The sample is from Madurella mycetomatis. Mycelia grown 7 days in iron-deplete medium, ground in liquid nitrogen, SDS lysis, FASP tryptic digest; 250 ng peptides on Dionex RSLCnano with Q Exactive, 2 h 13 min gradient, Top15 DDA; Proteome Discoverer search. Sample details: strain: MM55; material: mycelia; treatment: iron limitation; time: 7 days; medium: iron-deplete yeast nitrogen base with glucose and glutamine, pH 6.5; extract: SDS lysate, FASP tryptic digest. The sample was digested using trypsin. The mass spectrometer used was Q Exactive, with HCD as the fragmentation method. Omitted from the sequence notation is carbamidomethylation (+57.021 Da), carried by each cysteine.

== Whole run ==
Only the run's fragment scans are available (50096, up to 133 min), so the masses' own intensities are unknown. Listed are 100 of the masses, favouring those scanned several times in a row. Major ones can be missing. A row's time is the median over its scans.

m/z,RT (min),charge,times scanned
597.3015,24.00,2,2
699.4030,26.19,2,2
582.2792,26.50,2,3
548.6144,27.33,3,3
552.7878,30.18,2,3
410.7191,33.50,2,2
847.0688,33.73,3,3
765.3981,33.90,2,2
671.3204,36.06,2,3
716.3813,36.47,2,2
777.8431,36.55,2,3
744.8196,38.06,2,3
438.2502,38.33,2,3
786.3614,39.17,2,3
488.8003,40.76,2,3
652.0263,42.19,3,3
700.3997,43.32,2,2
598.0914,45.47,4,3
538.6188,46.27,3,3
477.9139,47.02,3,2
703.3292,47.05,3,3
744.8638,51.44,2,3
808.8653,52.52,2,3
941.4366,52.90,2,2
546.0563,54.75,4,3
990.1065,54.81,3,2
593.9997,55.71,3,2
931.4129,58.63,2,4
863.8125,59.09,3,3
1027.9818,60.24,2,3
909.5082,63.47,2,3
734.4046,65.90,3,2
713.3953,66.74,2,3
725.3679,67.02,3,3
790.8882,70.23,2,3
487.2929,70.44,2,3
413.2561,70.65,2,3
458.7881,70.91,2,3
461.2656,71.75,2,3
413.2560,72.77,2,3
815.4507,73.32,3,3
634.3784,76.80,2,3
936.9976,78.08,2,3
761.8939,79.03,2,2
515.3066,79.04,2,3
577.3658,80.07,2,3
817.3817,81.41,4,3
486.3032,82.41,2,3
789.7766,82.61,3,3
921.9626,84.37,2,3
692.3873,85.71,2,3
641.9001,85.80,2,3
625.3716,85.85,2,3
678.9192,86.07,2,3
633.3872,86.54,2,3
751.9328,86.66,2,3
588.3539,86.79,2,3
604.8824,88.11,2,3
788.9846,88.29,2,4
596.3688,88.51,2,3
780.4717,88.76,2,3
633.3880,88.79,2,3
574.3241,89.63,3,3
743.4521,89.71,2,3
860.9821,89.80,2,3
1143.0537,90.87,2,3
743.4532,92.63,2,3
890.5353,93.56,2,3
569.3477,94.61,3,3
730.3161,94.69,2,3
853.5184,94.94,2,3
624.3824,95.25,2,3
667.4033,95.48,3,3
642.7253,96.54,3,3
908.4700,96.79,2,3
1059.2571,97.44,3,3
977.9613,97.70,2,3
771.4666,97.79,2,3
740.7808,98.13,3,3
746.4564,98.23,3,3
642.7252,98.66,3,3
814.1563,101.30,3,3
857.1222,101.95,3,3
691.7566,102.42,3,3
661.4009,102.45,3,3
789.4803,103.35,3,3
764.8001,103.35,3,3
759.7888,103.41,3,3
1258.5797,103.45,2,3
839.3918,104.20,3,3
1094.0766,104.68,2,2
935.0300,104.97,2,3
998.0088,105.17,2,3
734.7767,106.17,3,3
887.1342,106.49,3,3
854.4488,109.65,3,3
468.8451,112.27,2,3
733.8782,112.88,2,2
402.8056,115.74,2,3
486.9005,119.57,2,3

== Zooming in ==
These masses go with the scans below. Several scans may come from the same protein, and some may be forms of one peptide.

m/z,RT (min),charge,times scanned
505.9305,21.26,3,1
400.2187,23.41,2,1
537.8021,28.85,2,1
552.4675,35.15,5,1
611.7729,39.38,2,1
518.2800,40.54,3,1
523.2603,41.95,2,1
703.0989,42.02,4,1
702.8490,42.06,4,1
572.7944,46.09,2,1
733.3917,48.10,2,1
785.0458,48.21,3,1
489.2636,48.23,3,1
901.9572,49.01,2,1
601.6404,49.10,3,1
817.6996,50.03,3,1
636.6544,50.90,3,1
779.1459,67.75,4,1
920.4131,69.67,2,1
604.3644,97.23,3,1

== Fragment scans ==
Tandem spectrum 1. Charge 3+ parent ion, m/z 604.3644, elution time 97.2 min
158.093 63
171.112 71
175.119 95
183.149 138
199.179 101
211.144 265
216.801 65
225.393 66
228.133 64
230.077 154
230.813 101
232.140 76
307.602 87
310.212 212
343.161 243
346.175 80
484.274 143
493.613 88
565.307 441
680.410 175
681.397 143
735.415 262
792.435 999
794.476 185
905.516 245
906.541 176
Annotation:
m/z 175.119: y1
m/z 232.140: y2
m/z 565.307: y5
m/z 735.415: y7
m/z 792.435: y8
m/z 905.516: y9
m/z 158.093: y1-17
m/z 171.112: int(IG)
m/z 183.149: int(PL-28)
m/z 211.144: int(PL)
m/z 228.133: int(IGG)
m/z 310.212: int(PLV)
Proposed peptides:
  (ac)-AEKPLVLIIGGLGYIGR - high

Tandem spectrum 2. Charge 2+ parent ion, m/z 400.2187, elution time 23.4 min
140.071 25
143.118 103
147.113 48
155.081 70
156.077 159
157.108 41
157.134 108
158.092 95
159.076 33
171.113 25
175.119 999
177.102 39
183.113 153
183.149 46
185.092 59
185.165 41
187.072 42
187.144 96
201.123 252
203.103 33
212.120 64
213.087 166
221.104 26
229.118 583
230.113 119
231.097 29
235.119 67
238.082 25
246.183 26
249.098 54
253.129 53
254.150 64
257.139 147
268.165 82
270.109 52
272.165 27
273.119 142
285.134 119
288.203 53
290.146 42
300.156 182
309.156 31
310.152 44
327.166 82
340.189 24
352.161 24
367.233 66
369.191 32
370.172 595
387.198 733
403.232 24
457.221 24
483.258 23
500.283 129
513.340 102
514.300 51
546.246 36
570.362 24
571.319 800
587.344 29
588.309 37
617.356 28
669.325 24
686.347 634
Annotation:
m/z 175.119: y1
m/z 290.146: y2
m/z 387.198: y3
m/z 500.283: y4
m/z 571.319: y5
m/z 686.347: y6
m/z 229.118: b2
m/z 300.156: b3
m/z 157.108: y1-18
m/z 158.092: y1-17
m/z 273.119: y2-17
m/z 369.191: y3-18
m/z 370.172: y3-17
m/z 483.258: y4-17
m/z 669.325: y6-17
m/z 201.123: a2
m/z 159.076: int(DA-28)
m/z 185.092: int(PD-28)
m/z 187.072: int(DA)
m/z 213.087: int(PD)
Proposed peptides:
  IDAIPDR - very high

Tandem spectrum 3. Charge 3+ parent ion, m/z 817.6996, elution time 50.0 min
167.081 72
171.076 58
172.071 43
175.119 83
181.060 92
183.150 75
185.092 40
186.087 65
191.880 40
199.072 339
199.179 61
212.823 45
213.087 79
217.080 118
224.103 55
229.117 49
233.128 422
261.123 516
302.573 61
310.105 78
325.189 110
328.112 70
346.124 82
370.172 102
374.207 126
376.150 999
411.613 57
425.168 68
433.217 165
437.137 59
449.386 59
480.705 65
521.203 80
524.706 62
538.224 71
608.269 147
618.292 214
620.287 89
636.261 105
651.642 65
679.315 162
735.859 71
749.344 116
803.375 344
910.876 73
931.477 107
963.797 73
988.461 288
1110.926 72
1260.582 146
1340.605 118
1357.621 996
Annotation:
m/z 175.119: y1
m/z 433.217: y4
m/z 618.292: y6
m/z 803.375: y8
m/z 988.461: y10
m/z 1260.582: y13
m/z 1357.621: y14
m/z 679.315: y14(2+)
m/z 735.859: y15(2+)
m/z 217.080: b2
m/z 346.124: b3
m/z 1340.605: y14-17
m/z 199.072: b2-18
m/z 328.112: b3-18
m/z 425.168: b4-18
m/z 167.081: int(PS-18)
m/z 172.071: int(GN)
m/z 185.092: int(PS)
m/z 186.087: int(GQ)
m/z 213.087: int(DP)
m/z 233.128: int(PY-28)
m/z 261.123: int(PY)
m/z 370.172: int(PSGQ)
m/z 374.207: int(PYI)
m/z 376.150: int(PYD)
Proposed peptides:
  (ac)-SSEPYDPYIPSGQGQGQGQGNSR - high

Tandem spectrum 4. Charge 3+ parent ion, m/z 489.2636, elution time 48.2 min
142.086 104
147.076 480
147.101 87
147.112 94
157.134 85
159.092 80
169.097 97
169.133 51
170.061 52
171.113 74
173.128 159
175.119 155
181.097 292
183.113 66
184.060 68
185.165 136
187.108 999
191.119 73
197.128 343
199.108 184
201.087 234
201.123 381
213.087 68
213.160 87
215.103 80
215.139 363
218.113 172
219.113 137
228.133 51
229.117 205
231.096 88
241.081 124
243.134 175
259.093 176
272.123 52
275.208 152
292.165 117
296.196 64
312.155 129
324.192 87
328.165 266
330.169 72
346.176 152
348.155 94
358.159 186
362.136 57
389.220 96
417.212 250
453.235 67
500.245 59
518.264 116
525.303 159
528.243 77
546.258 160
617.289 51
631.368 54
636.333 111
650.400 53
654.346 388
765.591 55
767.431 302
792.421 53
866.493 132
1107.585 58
Annotation:
m/z 147.112: y1
m/z 275.208: y2
m/z 525.303: y4
m/z 654.346: y5
m/z 767.431: y6
m/z 866.493: y7
m/z 243.134: b2
m/z 636.333: y5-18
m/z 324.192: b3-18
m/z 453.235: b4-18
m/z 215.139: a2
m/z 358.159: int(VEE)
Proposed peptides:
  ELVEEVIESYKK - very high

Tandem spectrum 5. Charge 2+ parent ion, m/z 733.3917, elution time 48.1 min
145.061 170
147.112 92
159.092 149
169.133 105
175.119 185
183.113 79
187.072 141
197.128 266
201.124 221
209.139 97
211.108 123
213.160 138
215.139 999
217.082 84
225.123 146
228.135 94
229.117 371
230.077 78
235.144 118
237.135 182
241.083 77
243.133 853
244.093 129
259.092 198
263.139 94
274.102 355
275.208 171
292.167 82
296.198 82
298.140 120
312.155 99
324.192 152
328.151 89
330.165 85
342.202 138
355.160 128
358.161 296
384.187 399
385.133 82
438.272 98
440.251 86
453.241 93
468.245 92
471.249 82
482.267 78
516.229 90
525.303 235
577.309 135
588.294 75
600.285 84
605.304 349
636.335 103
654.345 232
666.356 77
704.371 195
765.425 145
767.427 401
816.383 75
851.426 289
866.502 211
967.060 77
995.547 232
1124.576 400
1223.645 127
Same neutral mass as scan 4, at another charge and at about the same time. Recurring here: that scan's b2, y1, y2, y4, y5, y6 and y7.
Annotation:
m/z 147.112: y1
m/z 275.208: y2
m/z 438.272: y3
m/z 525.303: y4
m/z 654.345: y5
m/z 767.427: y6
m/z 866.502: y7
m/z 995.547: y8
m/z 1124.576: y9
m/z 1223.645: y10
m/z 243.133: b2
m/z 342.202: b3
m/z 471.249: b4
m/z 600.285: b5
m/z 636.335: y5-18
m/z 225.123: b2-18
m/z 324.192: b3-18
m/z 453.241: b4-18
m/z 215.139: a2
m/z 201.124: int(VE-28)
m/z 211.108: int(VE-18)
m/z 213.160: int(LV)
m/z 217.082: int(ES)
m/z 229.117: int(VE)
m/z 241.083: int(EE-18)
m/z 259.092: int(EE)
m/z 292.167: int(YK)
m/z 312.155: int(IES-18)
m/z 330.165: int(IES)
m/z 358.161: int(VEE)
Proposed peptides:
  ELVEEVIESYKK - very high

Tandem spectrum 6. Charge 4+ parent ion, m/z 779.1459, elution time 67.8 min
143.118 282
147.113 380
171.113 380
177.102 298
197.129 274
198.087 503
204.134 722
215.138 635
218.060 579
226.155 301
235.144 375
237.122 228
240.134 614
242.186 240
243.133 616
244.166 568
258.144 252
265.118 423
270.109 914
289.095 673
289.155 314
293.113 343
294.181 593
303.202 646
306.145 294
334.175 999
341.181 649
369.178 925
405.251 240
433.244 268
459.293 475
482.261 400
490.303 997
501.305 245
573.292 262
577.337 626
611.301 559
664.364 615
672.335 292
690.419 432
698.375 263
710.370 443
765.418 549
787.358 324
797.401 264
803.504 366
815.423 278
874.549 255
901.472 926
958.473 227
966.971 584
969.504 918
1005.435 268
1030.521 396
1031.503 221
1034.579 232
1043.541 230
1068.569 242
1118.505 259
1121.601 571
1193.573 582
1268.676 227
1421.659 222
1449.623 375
Annotation:
m/z 147.113: y1
m/z 244.166: y2
m/z 501.305: y4
m/z 664.364: y5
m/z 765.418: y6
m/z 969.504: y8
m/z 1068.569: y9
m/z 243.133: b2
m/z 815.423: b7
m/z 966.971: b17(2+)
m/z 226.155: y2-18
m/z 797.401: b7-18
m/z 215.138: a2
m/z 306.145: int(GFT)
Proposed peptides:
  ELLKDTDLSMDGSRLEEIVGFTYEKPK - high

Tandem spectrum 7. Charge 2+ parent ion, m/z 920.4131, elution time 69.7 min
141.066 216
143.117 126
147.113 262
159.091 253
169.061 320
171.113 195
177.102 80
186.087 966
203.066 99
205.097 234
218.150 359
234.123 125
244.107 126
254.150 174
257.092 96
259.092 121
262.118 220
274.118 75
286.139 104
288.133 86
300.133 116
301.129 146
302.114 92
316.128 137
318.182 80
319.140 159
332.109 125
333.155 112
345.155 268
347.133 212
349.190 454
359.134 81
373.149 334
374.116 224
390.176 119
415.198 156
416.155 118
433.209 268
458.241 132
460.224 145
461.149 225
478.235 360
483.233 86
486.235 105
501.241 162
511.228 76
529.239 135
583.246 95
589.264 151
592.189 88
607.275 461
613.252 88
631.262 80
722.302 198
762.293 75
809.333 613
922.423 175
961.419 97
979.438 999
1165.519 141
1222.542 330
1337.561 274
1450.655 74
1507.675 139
Annotation:
m/z 147.113: y1
m/z 218.150: y2
m/z 349.190: y3
m/z 478.235: y4
m/z 607.275: y5
m/z 722.302: y6
m/z 809.333: y7
m/z 922.423: y8
m/z 979.438: y9
m/z 1165.519: y10
m/z 1222.542: y11
m/z 1337.561: y12
m/z 1450.655: y13
m/z 1507.675: y14
m/z 186.087: b2
m/z 333.155: b3
m/z 390.176: b4
m/z 460.224: y4-18
m/z 589.264: y5-18
m/z 169.061: b2-17
m/z 316.128: b3-17
m/z 373.149: b4-17
m/z 486.235: b5-17
m/z 143.117: int(GL-28)
m/z 171.113: int(GL)
m/z 177.102: int(FG-28)
m/z 203.066: int(SD)
m/z 205.097: int(FG)
m/z 234.123: int(NF-28)
m/z 244.107: int(GW)
m/z 259.092: int(EE)
m/z 262.118: int(NF)
m/z 286.139: int(GLD)
m/z 301.129: int(GWG)
m/z 318.182: int(FGL)
m/z 319.140: int(NFG)
m/z 332.109: int(SDE)
m/z 359.134: int(DGW)
m/z 374.116: int(DEE)
m/z 416.155: int(DGWG)
m/z 433.209: int(FGLD)
m/z 461.149: int(SDEE)
m/z 159.091: immonium W
Proposed peptides:
  ANFGLDGWGLSDEEMAK - very high

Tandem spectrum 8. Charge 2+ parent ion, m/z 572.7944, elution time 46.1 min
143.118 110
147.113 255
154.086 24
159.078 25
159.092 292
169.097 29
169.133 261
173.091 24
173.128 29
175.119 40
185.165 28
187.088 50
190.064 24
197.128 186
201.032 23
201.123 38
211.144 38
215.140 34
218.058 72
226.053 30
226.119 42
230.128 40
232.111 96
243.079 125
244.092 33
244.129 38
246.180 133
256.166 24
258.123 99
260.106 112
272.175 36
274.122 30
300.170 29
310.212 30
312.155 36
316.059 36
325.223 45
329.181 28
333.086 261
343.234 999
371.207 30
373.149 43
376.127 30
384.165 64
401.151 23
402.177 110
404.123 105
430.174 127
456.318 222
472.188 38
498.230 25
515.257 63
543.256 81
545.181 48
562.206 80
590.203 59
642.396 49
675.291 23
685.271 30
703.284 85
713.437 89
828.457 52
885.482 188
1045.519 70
Annotation:
m/z 147.113: y1
m/z 246.180: y2
m/z 343.234: y3
m/z 456.318: y4
m/z 642.396: y5
m/z 713.437: y6
m/z 828.457: y7
m/z 885.482: y8
m/z 1045.519: y9
m/z 260.106: b2
m/z 325.223: y3-18
m/z 232.111: a2
m/z 169.133: int(PV-28)
m/z 190.064: int(CG-28)
m/z 197.128: int(PV)
m/z 211.144: int(LP)
m/z 218.058: int(CG)
m/z 230.128: int(AW-28)
m/z 244.092: int(GDA)
m/z 258.123: int(AW)
m/z 272.175: int(WL-28)
m/z 300.170: int(WL)
m/z 310.212: int(LPV)
m/z 333.086: int(CGD)
m/z 371.207: int(AWL)
m/z 373.149: int(DAW)
m/z 404.123: int(CGDA)
m/z 430.174: int(GDAW)
m/z 159.092: immonium W
Proposed peptides:
  VCGDAWLPVK - very high

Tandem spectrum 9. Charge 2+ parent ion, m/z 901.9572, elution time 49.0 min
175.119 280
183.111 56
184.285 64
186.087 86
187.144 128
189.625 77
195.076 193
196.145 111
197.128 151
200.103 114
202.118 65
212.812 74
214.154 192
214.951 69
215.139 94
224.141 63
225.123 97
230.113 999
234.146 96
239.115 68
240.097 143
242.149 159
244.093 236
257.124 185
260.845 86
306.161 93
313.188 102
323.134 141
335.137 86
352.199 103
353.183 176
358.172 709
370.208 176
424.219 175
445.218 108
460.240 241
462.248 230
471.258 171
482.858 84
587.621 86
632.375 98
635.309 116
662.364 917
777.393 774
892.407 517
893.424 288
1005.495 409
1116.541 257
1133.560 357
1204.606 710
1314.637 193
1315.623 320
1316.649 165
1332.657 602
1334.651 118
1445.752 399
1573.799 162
Annotation:
m/z 175.119: y1
m/z 306.161: y2
m/z 462.248: y4
m/z 662.364: y6
m/z 777.393: y7
m/z 892.407: y8
m/z 1005.495: y9
m/z 1133.560: y10
m/z 1204.606: y11
m/z 1332.657: y12
m/z 1445.752: y13
m/z 1573.799: y14
m/z 230.113: b2
m/z 358.172: b3
m/z 471.258: b4
m/z 445.218: y4-17
m/z 1116.541: y10-17
m/z 1314.637: y12-18
m/z 1315.623: y12-17
m/z 202.118: a2
m/z 200.103: int(QA)
m/z 214.154: int(QI-28)
m/z 242.149: int(QI)
m/z 257.124: int(QQ)
m/z 313.188: int(IQA)
m/z 370.208: int(QQI)
Proposed peptides:
  TQQIQAQIDDTVGVMR - very high

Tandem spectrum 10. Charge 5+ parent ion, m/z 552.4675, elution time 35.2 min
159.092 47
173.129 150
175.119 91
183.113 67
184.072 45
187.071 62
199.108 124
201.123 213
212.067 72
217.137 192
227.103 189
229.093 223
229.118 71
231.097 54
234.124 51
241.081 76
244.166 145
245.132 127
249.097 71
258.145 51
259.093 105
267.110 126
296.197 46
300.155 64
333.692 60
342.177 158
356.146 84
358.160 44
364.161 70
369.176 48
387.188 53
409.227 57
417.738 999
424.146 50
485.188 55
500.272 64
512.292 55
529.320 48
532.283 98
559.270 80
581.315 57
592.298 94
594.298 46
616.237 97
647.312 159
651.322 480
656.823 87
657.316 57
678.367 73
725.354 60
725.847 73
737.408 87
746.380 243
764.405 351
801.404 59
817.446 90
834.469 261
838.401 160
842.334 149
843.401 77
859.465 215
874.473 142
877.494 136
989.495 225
Annotation:
m/z 175.119: y1
m/z 529.320: y4
m/z 333.692: y5(2+)
m/z 834.469: y7
m/z 417.738: y7(2+)
m/z 592.298: y10(2+)
m/z 656.823: y11(2+)
m/z 725.354: y12(2+)
m/z 838.401: y14(2+)
m/z 559.270: y14(3+)
m/z 201.123: b2
m/z 500.272: b5
m/z 512.292: y4-17
m/z 817.446: y7-17
m/z 409.227: y7-17(2+)
m/z 183.113: b2-18
m/z 296.197: b3-18
m/z 173.129: a2
m/z 258.145: int(SLG)
m/z 300.155: int(LGE)
m/z 356.146: int(EPE)
m/z 358.160: int(EEV)
m/z 364.161: int(PEH)
m/z 387.188: int(SLGE)
m/z 485.188: int(EPEE)
Proposed peptides:
  LSLGEPEEEVPEHEFSDPAHTRPR - high

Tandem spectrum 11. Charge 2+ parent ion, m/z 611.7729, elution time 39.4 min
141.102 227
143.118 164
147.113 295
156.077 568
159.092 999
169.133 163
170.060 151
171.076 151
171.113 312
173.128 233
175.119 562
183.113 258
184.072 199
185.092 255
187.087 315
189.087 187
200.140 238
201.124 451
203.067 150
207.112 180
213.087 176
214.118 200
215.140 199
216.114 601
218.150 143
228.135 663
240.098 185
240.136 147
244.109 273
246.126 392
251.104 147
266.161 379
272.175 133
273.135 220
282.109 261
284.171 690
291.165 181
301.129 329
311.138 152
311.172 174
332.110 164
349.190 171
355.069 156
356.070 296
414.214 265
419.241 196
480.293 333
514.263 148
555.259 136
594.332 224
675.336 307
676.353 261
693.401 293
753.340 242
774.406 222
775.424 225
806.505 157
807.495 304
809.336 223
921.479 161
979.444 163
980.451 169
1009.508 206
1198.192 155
Relative to scan 7, this peptide measures about 617.28 Da lighter. The peaks in common include that scan's y1, y2, y3, y7 and y9.
Annotation:
m/z 147.113: y1
m/z 218.150: y2
m/z 349.190: y3
m/z 809.336: y7
m/z 979.444: y9
m/z 244.109: b2
m/z 301.129: b3
m/z 414.214: b4
m/z 200.140: y2-18
m/z 201.124: y2-17
m/z 216.114: a2
m/z 273.135: a3
m/z 332.110: int(SDE)
m/z 159.092: immonium W
m/z 980.451: y9+i
Proposed peptides:
  GWGLSDEEMAK - very high

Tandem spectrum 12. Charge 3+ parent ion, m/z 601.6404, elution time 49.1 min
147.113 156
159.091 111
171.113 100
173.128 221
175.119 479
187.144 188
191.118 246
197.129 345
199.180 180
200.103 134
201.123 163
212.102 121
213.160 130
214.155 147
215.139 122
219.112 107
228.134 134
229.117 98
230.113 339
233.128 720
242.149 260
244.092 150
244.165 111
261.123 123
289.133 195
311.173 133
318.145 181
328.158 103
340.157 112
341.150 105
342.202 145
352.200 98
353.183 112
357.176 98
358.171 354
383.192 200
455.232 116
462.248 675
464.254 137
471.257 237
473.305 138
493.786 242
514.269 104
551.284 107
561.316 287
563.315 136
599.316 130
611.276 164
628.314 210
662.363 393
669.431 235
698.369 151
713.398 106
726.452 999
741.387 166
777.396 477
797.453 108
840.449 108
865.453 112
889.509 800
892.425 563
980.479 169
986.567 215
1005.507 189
Same neutral mass as scan 9, in a different charge state and at about the same time. The peaks in common include scan 9's b3, b4, y1, y4, y6, y7, y8 and y9.
Annotation:
m/z 175.119: y1
m/z 462.248: y4
m/z 561.316: y5
m/z 662.363: y6
m/z 777.396: y7
m/z 892.425: y8
m/z 1005.507: y9
m/z 230.113: b2
m/z 358.171: b3
m/z 471.257: b4
m/z 599.316: b5
m/z 289.133: y2-17
m/z 212.102: b2-18
m/z 340.157: b3-18
m/z 341.150: b3-17
m/z 328.158: int(QAQ)
m/z 357.176: int(QID)
Proposed peptides:
  TQQIQAQIDDTVGVMR - very high

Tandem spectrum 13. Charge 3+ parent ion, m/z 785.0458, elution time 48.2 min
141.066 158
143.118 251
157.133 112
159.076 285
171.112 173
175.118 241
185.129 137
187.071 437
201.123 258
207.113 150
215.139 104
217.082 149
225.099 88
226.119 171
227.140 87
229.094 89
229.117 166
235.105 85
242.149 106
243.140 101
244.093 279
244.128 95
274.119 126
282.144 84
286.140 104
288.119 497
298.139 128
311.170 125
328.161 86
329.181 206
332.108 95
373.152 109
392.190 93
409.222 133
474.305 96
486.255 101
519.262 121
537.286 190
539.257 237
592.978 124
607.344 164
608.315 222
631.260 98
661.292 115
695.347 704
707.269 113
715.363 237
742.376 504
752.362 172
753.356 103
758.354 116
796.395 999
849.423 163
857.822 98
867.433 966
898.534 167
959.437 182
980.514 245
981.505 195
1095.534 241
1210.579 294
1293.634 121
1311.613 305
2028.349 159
Annotation:
m/z 175.118: y1
m/z 409.222: y3
m/z 537.286: y4
m/z 608.315: y5
m/z 695.347: y6
m/z 796.395: y7
m/z 867.433: y8
m/z 980.514: y9
m/z 1095.534: y10
m/z 1210.579: y11
m/z 1311.613: y12
m/z 187.071: b2
m/z 244.093: b3
m/z 392.190: y3-17
m/z 519.262: y4-18
m/z 849.423: y8-18
m/z 159.076: a2
m/z 143.118: int(GL-28)
m/z 157.133: int(LA-28)
m/z 171.112: int(GL)
m/z 185.129: int(LA)
m/z 201.123: int(SL)
m/z 217.082: int(TD)
m/z 229.117: int(LD)
m/z 242.149: int(LQ)
m/z 286.140: int(GLD)
m/z 311.170: int(SLQ-18)
m/z 329.181: int(SLQ)
m/z 332.108: int(TDD)
Proposed peptides:
  GEGLDSLQNKTDDLATSAQSFR - very high

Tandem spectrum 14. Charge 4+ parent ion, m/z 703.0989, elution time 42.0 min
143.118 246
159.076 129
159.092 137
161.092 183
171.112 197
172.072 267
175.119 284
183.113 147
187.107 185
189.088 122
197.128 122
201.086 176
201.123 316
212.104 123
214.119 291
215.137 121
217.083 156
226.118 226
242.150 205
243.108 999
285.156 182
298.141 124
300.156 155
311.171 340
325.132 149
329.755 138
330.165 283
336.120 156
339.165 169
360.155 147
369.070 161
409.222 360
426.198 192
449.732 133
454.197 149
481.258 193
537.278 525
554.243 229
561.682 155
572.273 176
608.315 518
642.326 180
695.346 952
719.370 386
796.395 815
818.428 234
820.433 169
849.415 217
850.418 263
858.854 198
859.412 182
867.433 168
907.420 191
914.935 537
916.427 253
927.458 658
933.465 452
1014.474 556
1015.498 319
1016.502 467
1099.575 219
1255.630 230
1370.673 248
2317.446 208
Annotation:
m/z 175.119: y1
m/z 409.222: y3
m/z 537.278: y4
m/z 608.315: y5
m/z 695.346: y6
m/z 796.395: y7
m/z 867.433: y8
m/z 171.112: b2
m/z 300.156: b3
m/z 642.326: b6
m/z 927.458: b9
m/z 1014.474: b10
m/z 1255.630: b12
m/z 914.935: b17(2+)
m/z 849.415: y8-18
m/z 143.118: a2
m/z 159.076: int(SA)
m/z 161.092: int(TS-28)
m/z 183.113: int(SL-18)
m/z 189.088: int(TS)
m/z 201.086: int(AE)
m/z 201.123: int(SL)
m/z 217.083: int(TD)
m/z 242.150: int(LQ)
m/z 243.108: int(QN)
m/z 850.418: y8-18+i
Proposed peptides:
  VAERGEGLDSLQNKTDDLATSAQSFR with an M+1 precursor - very high

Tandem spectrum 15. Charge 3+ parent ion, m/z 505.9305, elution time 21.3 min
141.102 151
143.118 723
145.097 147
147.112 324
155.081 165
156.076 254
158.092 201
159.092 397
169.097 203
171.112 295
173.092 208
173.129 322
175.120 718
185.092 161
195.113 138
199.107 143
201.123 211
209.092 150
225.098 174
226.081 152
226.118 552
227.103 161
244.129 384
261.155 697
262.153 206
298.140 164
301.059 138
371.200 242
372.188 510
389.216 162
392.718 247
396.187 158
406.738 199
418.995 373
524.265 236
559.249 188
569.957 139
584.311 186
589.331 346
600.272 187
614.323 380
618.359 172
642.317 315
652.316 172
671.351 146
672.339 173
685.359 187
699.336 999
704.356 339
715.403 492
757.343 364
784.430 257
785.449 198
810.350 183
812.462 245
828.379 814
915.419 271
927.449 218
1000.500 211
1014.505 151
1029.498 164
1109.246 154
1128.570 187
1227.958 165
Annotation:
m/z 147.112: y1
m/z 261.155: y2
m/z 389.216: y3
m/z 195.113: y3(2+)
m/z 589.331: y5
m/z 704.356: y6
m/z 171.112: b2
m/z 642.317: b6
m/z 699.336: b7
m/z 927.449: b9
m/z 244.129: y2-17
m/z 371.200: y3-18
m/z 372.188: y3-17
m/z 143.118: a2
m/z 614.323: a6
Proposed peptides:
  VAERGEGLDSLQNK - very high

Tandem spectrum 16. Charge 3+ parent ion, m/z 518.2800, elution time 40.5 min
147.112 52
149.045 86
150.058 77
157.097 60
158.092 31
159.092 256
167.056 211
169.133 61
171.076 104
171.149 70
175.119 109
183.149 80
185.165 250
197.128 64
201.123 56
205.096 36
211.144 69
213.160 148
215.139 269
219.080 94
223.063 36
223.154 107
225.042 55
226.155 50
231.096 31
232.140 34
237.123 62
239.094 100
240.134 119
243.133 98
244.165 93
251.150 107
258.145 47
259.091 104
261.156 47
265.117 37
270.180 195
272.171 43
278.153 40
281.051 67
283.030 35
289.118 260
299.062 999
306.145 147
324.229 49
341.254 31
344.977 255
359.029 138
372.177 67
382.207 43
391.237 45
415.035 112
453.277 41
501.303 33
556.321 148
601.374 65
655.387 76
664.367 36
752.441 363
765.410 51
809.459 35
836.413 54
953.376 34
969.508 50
Against scan 6, the neutral mass is about 1560.74 Da lighter. Recurring here: that scan's y1, y2, y4, y5, y6 and y8.
Annotation:
m/z 147.112: y1
m/z 244.165: y2
m/z 501.303: y4
m/z 664.367: y5
m/z 765.410: y6
m/z 969.508: y8
m/z 243.133: b2
m/z 372.177: b3
m/z 226.155: y2-18
m/z 215.139: a2
Proposed peptides:
  LEEIVGFTYEKPK - high

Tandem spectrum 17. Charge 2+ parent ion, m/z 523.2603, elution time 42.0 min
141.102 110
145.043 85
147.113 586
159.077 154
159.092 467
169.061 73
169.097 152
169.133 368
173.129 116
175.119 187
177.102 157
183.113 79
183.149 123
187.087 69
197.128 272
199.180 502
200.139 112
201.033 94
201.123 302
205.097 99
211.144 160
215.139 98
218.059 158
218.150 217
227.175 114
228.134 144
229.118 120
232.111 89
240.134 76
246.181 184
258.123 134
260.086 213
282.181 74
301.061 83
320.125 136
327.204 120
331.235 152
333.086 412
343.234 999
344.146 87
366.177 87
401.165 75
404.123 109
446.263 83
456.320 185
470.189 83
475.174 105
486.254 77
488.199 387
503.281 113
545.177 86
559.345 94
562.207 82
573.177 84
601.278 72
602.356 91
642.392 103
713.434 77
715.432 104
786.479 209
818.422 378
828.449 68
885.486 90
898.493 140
Relative to scan 8, this peptide measures about 99.07 Da lighter. Recurring here: scan 8's y1, y2, y3, y4, y5, y6 and y8.
Annotation:
m/z 147.113: y1
m/z 246.181: y2
m/z 343.234: y3
m/z 456.320: y4
m/z 642.392: y5
m/z 713.434: y6
m/z 885.486: y8
m/z 218.059: b2
m/z 333.086: b3
m/z 404.123: b4
m/z 159.092: immonium W
Proposed peptides:
  CGDAWLPVK - very high

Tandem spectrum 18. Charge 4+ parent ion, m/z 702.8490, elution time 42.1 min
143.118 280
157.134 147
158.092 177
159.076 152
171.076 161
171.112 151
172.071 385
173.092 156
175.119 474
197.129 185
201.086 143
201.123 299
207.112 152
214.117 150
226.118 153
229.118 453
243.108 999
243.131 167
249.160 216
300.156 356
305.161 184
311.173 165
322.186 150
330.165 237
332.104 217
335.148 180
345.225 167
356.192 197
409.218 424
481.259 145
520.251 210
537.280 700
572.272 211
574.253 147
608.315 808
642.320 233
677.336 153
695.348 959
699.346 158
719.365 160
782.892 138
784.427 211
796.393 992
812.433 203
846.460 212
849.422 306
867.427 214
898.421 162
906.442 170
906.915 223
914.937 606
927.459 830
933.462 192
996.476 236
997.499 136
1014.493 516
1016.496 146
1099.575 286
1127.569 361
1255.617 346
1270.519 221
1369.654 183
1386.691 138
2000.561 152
Relative to scan 13, this peptide measures about 455.25 Da heavier. Recurring here: scan 13's y1, y3, y4, y5, y6, y7 and y8. Moved by the same mass: scan 13's b2 to 642.320 (b6 here), b3 to 699.346 (b7 here).
Annotation:
m/z 175.119: y1
m/z 322.186: y2
m/z 409.218: y3
m/z 537.280: y4
m/z 608.315: y5
m/z 695.348: y6
m/z 796.393: y7
m/z 867.427: y8
m/z 171.112: b2
m/z 300.156: b3
m/z 642.320: b6
m/z 699.346: b7
m/z 812.433: b8
m/z 927.459: b9
m/z 1014.493: b10
m/z 1127.569: b11
m/z 1255.617: b12
m/z 1369.654: b13
m/z 914.937: b17(2+)
m/z 158.092: y1-17
m/z 305.161: y2-17
m/z 520.251: y4-17
m/z 677.336: y6-18
m/z 849.422: y8-18
m/z 996.476: b10-18
m/z 906.442: b17-17(2+)
m/z 143.118: a2
m/z 784.427: a8
m/z 1099.575: a11
m/z 159.076: int(SA)
m/z 173.092: int(AT)
m/z 201.086: int(AE)
m/z 201.123: int(SL)
m/z 229.118: int(LD)
m/z 243.108: int(QN)
m/z 356.192: int(LQN)
Proposed peptides:
  VAERGEGLDSLQNKTDDLATSAQSFR - very high

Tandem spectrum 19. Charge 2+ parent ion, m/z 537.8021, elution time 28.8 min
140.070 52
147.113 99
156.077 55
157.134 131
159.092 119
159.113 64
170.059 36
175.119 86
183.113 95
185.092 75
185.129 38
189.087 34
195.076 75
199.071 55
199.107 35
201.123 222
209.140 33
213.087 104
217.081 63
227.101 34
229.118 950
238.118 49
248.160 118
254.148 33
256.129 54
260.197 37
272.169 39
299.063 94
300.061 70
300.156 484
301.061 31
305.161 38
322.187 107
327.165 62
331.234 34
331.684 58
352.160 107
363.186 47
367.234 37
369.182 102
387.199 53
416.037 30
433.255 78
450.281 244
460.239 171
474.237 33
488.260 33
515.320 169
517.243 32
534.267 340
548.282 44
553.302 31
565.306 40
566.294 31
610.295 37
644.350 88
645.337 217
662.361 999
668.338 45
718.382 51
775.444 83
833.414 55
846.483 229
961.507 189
Compared with scan 2, this peptide measures about 275.17 Da heavier. The peaks in common include scan 2's b2 and b3. Shifted by that mass: scan 2's y1 to 450.281 (y3 here), y2 to 565.306 (y4 here), y3 to 662.361 (y5 here), y4 to 775.444 (y6 here), y5 to 846.483 (y7 here).
Annotation:
m/z 147.113: y1
m/z 450.281: y3
m/z 565.306: y4
m/z 662.361: y5
m/z 331.684: y5(2+)
m/z 775.444: y6
m/z 846.483: y7
m/z 961.507: y8
m/z 229.118: b2
m/z 300.156: b3
m/z 433.255: y3-17
m/z 548.282: y4-17
m/z 644.350: y5-18
m/z 645.337: y5-17
m/z 201.123: a2
m/z 157.134: int(AI-28)
m/z 185.092: int(PD-28)
m/z 185.129: int(AI)
m/z 213.087: int(PD)
Proposed peptides:
  IDAIPDRFK - very high

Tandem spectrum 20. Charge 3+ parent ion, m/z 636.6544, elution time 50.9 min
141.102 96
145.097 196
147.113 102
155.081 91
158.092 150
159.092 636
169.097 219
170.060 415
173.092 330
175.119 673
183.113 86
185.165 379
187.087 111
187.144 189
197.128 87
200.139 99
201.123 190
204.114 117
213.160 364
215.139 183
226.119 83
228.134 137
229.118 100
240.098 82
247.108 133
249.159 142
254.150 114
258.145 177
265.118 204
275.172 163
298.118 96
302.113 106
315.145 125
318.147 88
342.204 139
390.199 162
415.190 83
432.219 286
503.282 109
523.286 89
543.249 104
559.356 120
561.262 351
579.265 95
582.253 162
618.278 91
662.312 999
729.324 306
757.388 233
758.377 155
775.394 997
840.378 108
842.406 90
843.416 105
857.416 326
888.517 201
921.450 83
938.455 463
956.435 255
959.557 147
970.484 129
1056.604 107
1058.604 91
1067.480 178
Annotation:
m/z 175.119: y1
m/z 432.219: y3
m/z 561.262: y4
m/z 662.312: y5
m/z 775.394: y6
m/z 938.455: y7
m/z 857.416: b7
m/z 158.092: y1-17
m/z 415.190: y3-17
m/z 543.249: y4-18
m/z 757.388: y6-18
m/z 758.377: y6-17
m/z 840.378: b7-17
m/z 187.144: int(LT-28)
m/z 197.128: int(LT-18)
m/z 200.139: int(NL-28)
m/z 215.139: int(LT)
m/z 228.134: int(NL)
m/z 302.113: int(WD)
m/z 159.092: immonium W
Proposed peptides:
  LKWDEANLYLTEQER - very high

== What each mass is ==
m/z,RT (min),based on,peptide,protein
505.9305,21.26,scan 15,VAERGEGLDSLQNK,Synaptobrevin 1 (A0A175VYY3)
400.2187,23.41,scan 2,IDAIPDR,Glycerol 2-dehydrogenase (NADP(+)) (A0A175W6C4)
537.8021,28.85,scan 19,IDAIPDRFK,Glycerol 2-dehydrogenase (NADP(+)) (A0A175W6C4)
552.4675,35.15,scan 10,LSLGEPEEEVPEHEFSDPAHTRPR,Protein phosphatase inhibitor 2 (A0A175VVM2)
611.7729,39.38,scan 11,GWGLSDEEMAK,Glycerol 2-dehydrogenase (NADP(+)) (A0A175W6C4)
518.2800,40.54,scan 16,LEEIVGFTYEKPK,UDP-arabinose 4-epimerase 1 (A0A175WEL9)
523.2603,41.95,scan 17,CGDAWLPVK,Glycerol 2-dehydrogenase (NADP(+)) (A0A175W6C4)
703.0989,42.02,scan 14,VAERGEGLDSLQNKTDDLATSAQSFR with an M+1 precursor,Synaptobrevin 1 (A0A175VYY3)
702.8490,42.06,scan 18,VAERGEGLDSLQNKTDDLATSAQSFR,Synaptobrevin 1 (A0A175VYY3)
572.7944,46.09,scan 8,VCGDAWLPVK,Glycerol 2-dehydrogenase (NADP(+)) (A0A175W6C4)
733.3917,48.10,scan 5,ELVEEVIESYKK,UDP-arabinose 4-epimerase 1 (A0A175WEL9)
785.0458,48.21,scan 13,GEGLDSLQNKTDDLATSAQSFR,Synaptobrevin 1 (A0A175VYY3)
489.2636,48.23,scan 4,ELVEEVIESYKK,UDP-arabinose 4-epimerase 1 (A0A175WEL9)
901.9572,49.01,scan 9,TQQIQAQIDDTVGVMR,Synaptobrevin 1 (A0A175VYY3)
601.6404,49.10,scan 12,TQQIQAQIDDTVGVMR,Synaptobrevin 1 (A0A175VYY3)
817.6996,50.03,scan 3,(ac)-SSEPYDPYIPSGQGQGQGQGNSR,Synaptobrevin 1 (A0A175VYY3)
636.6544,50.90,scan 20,LKWDEANLYLTEQER,Protein phosphatase inhibitor 2 (A0A175VVM2)
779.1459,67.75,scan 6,ELLKDTDLSMDGSRLEEIVGFTYEKPK,UDP-arabinose 4-epimerase 1 (A0A175WEL9)
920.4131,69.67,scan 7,ANFGLDGWGLSDEEMAK,Glycerol 2-dehydrogenase (NADP(+)) (A0A175W6C4)
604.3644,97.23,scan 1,(ac)-AEKPLVLIIGGLGYIGR,UDP-arabinose 4-epimerase 1 (A0A175WEL9)

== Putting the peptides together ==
- Scans 1, 4, 5, 6 and 16: 4 peptides of UDP-arabinose 4-epimerase 1 (MMYC01_202321, A0A175WEL9). These scans cover residues 2-18, 329-355 and 359-370 of its 375 residues.
- Scans 2, 7, 8, 11, 17 and 19: 6 peptides of Glycerol 2-dehydrogenase (NADP(+)) (MMYC01_204901, A0A175W6C4). These scans cover residues 256-291 of its 298 residues.
- Scans 3, 9, 12, 13, 14, 15 and 18: 5 peptides of Synaptobrevin 1 (MMYC01_207293, A0A175VYY3). These scans cover residues 2-40 and 46-71 of its 110 residues.
- Scans 10 and 20: 2 peptides of Protein phosphatase inhibitor 2 (MMYC01_206561, A0A175VVM2). These scans cover residues 113-127 and 194-217 of its 306 residues.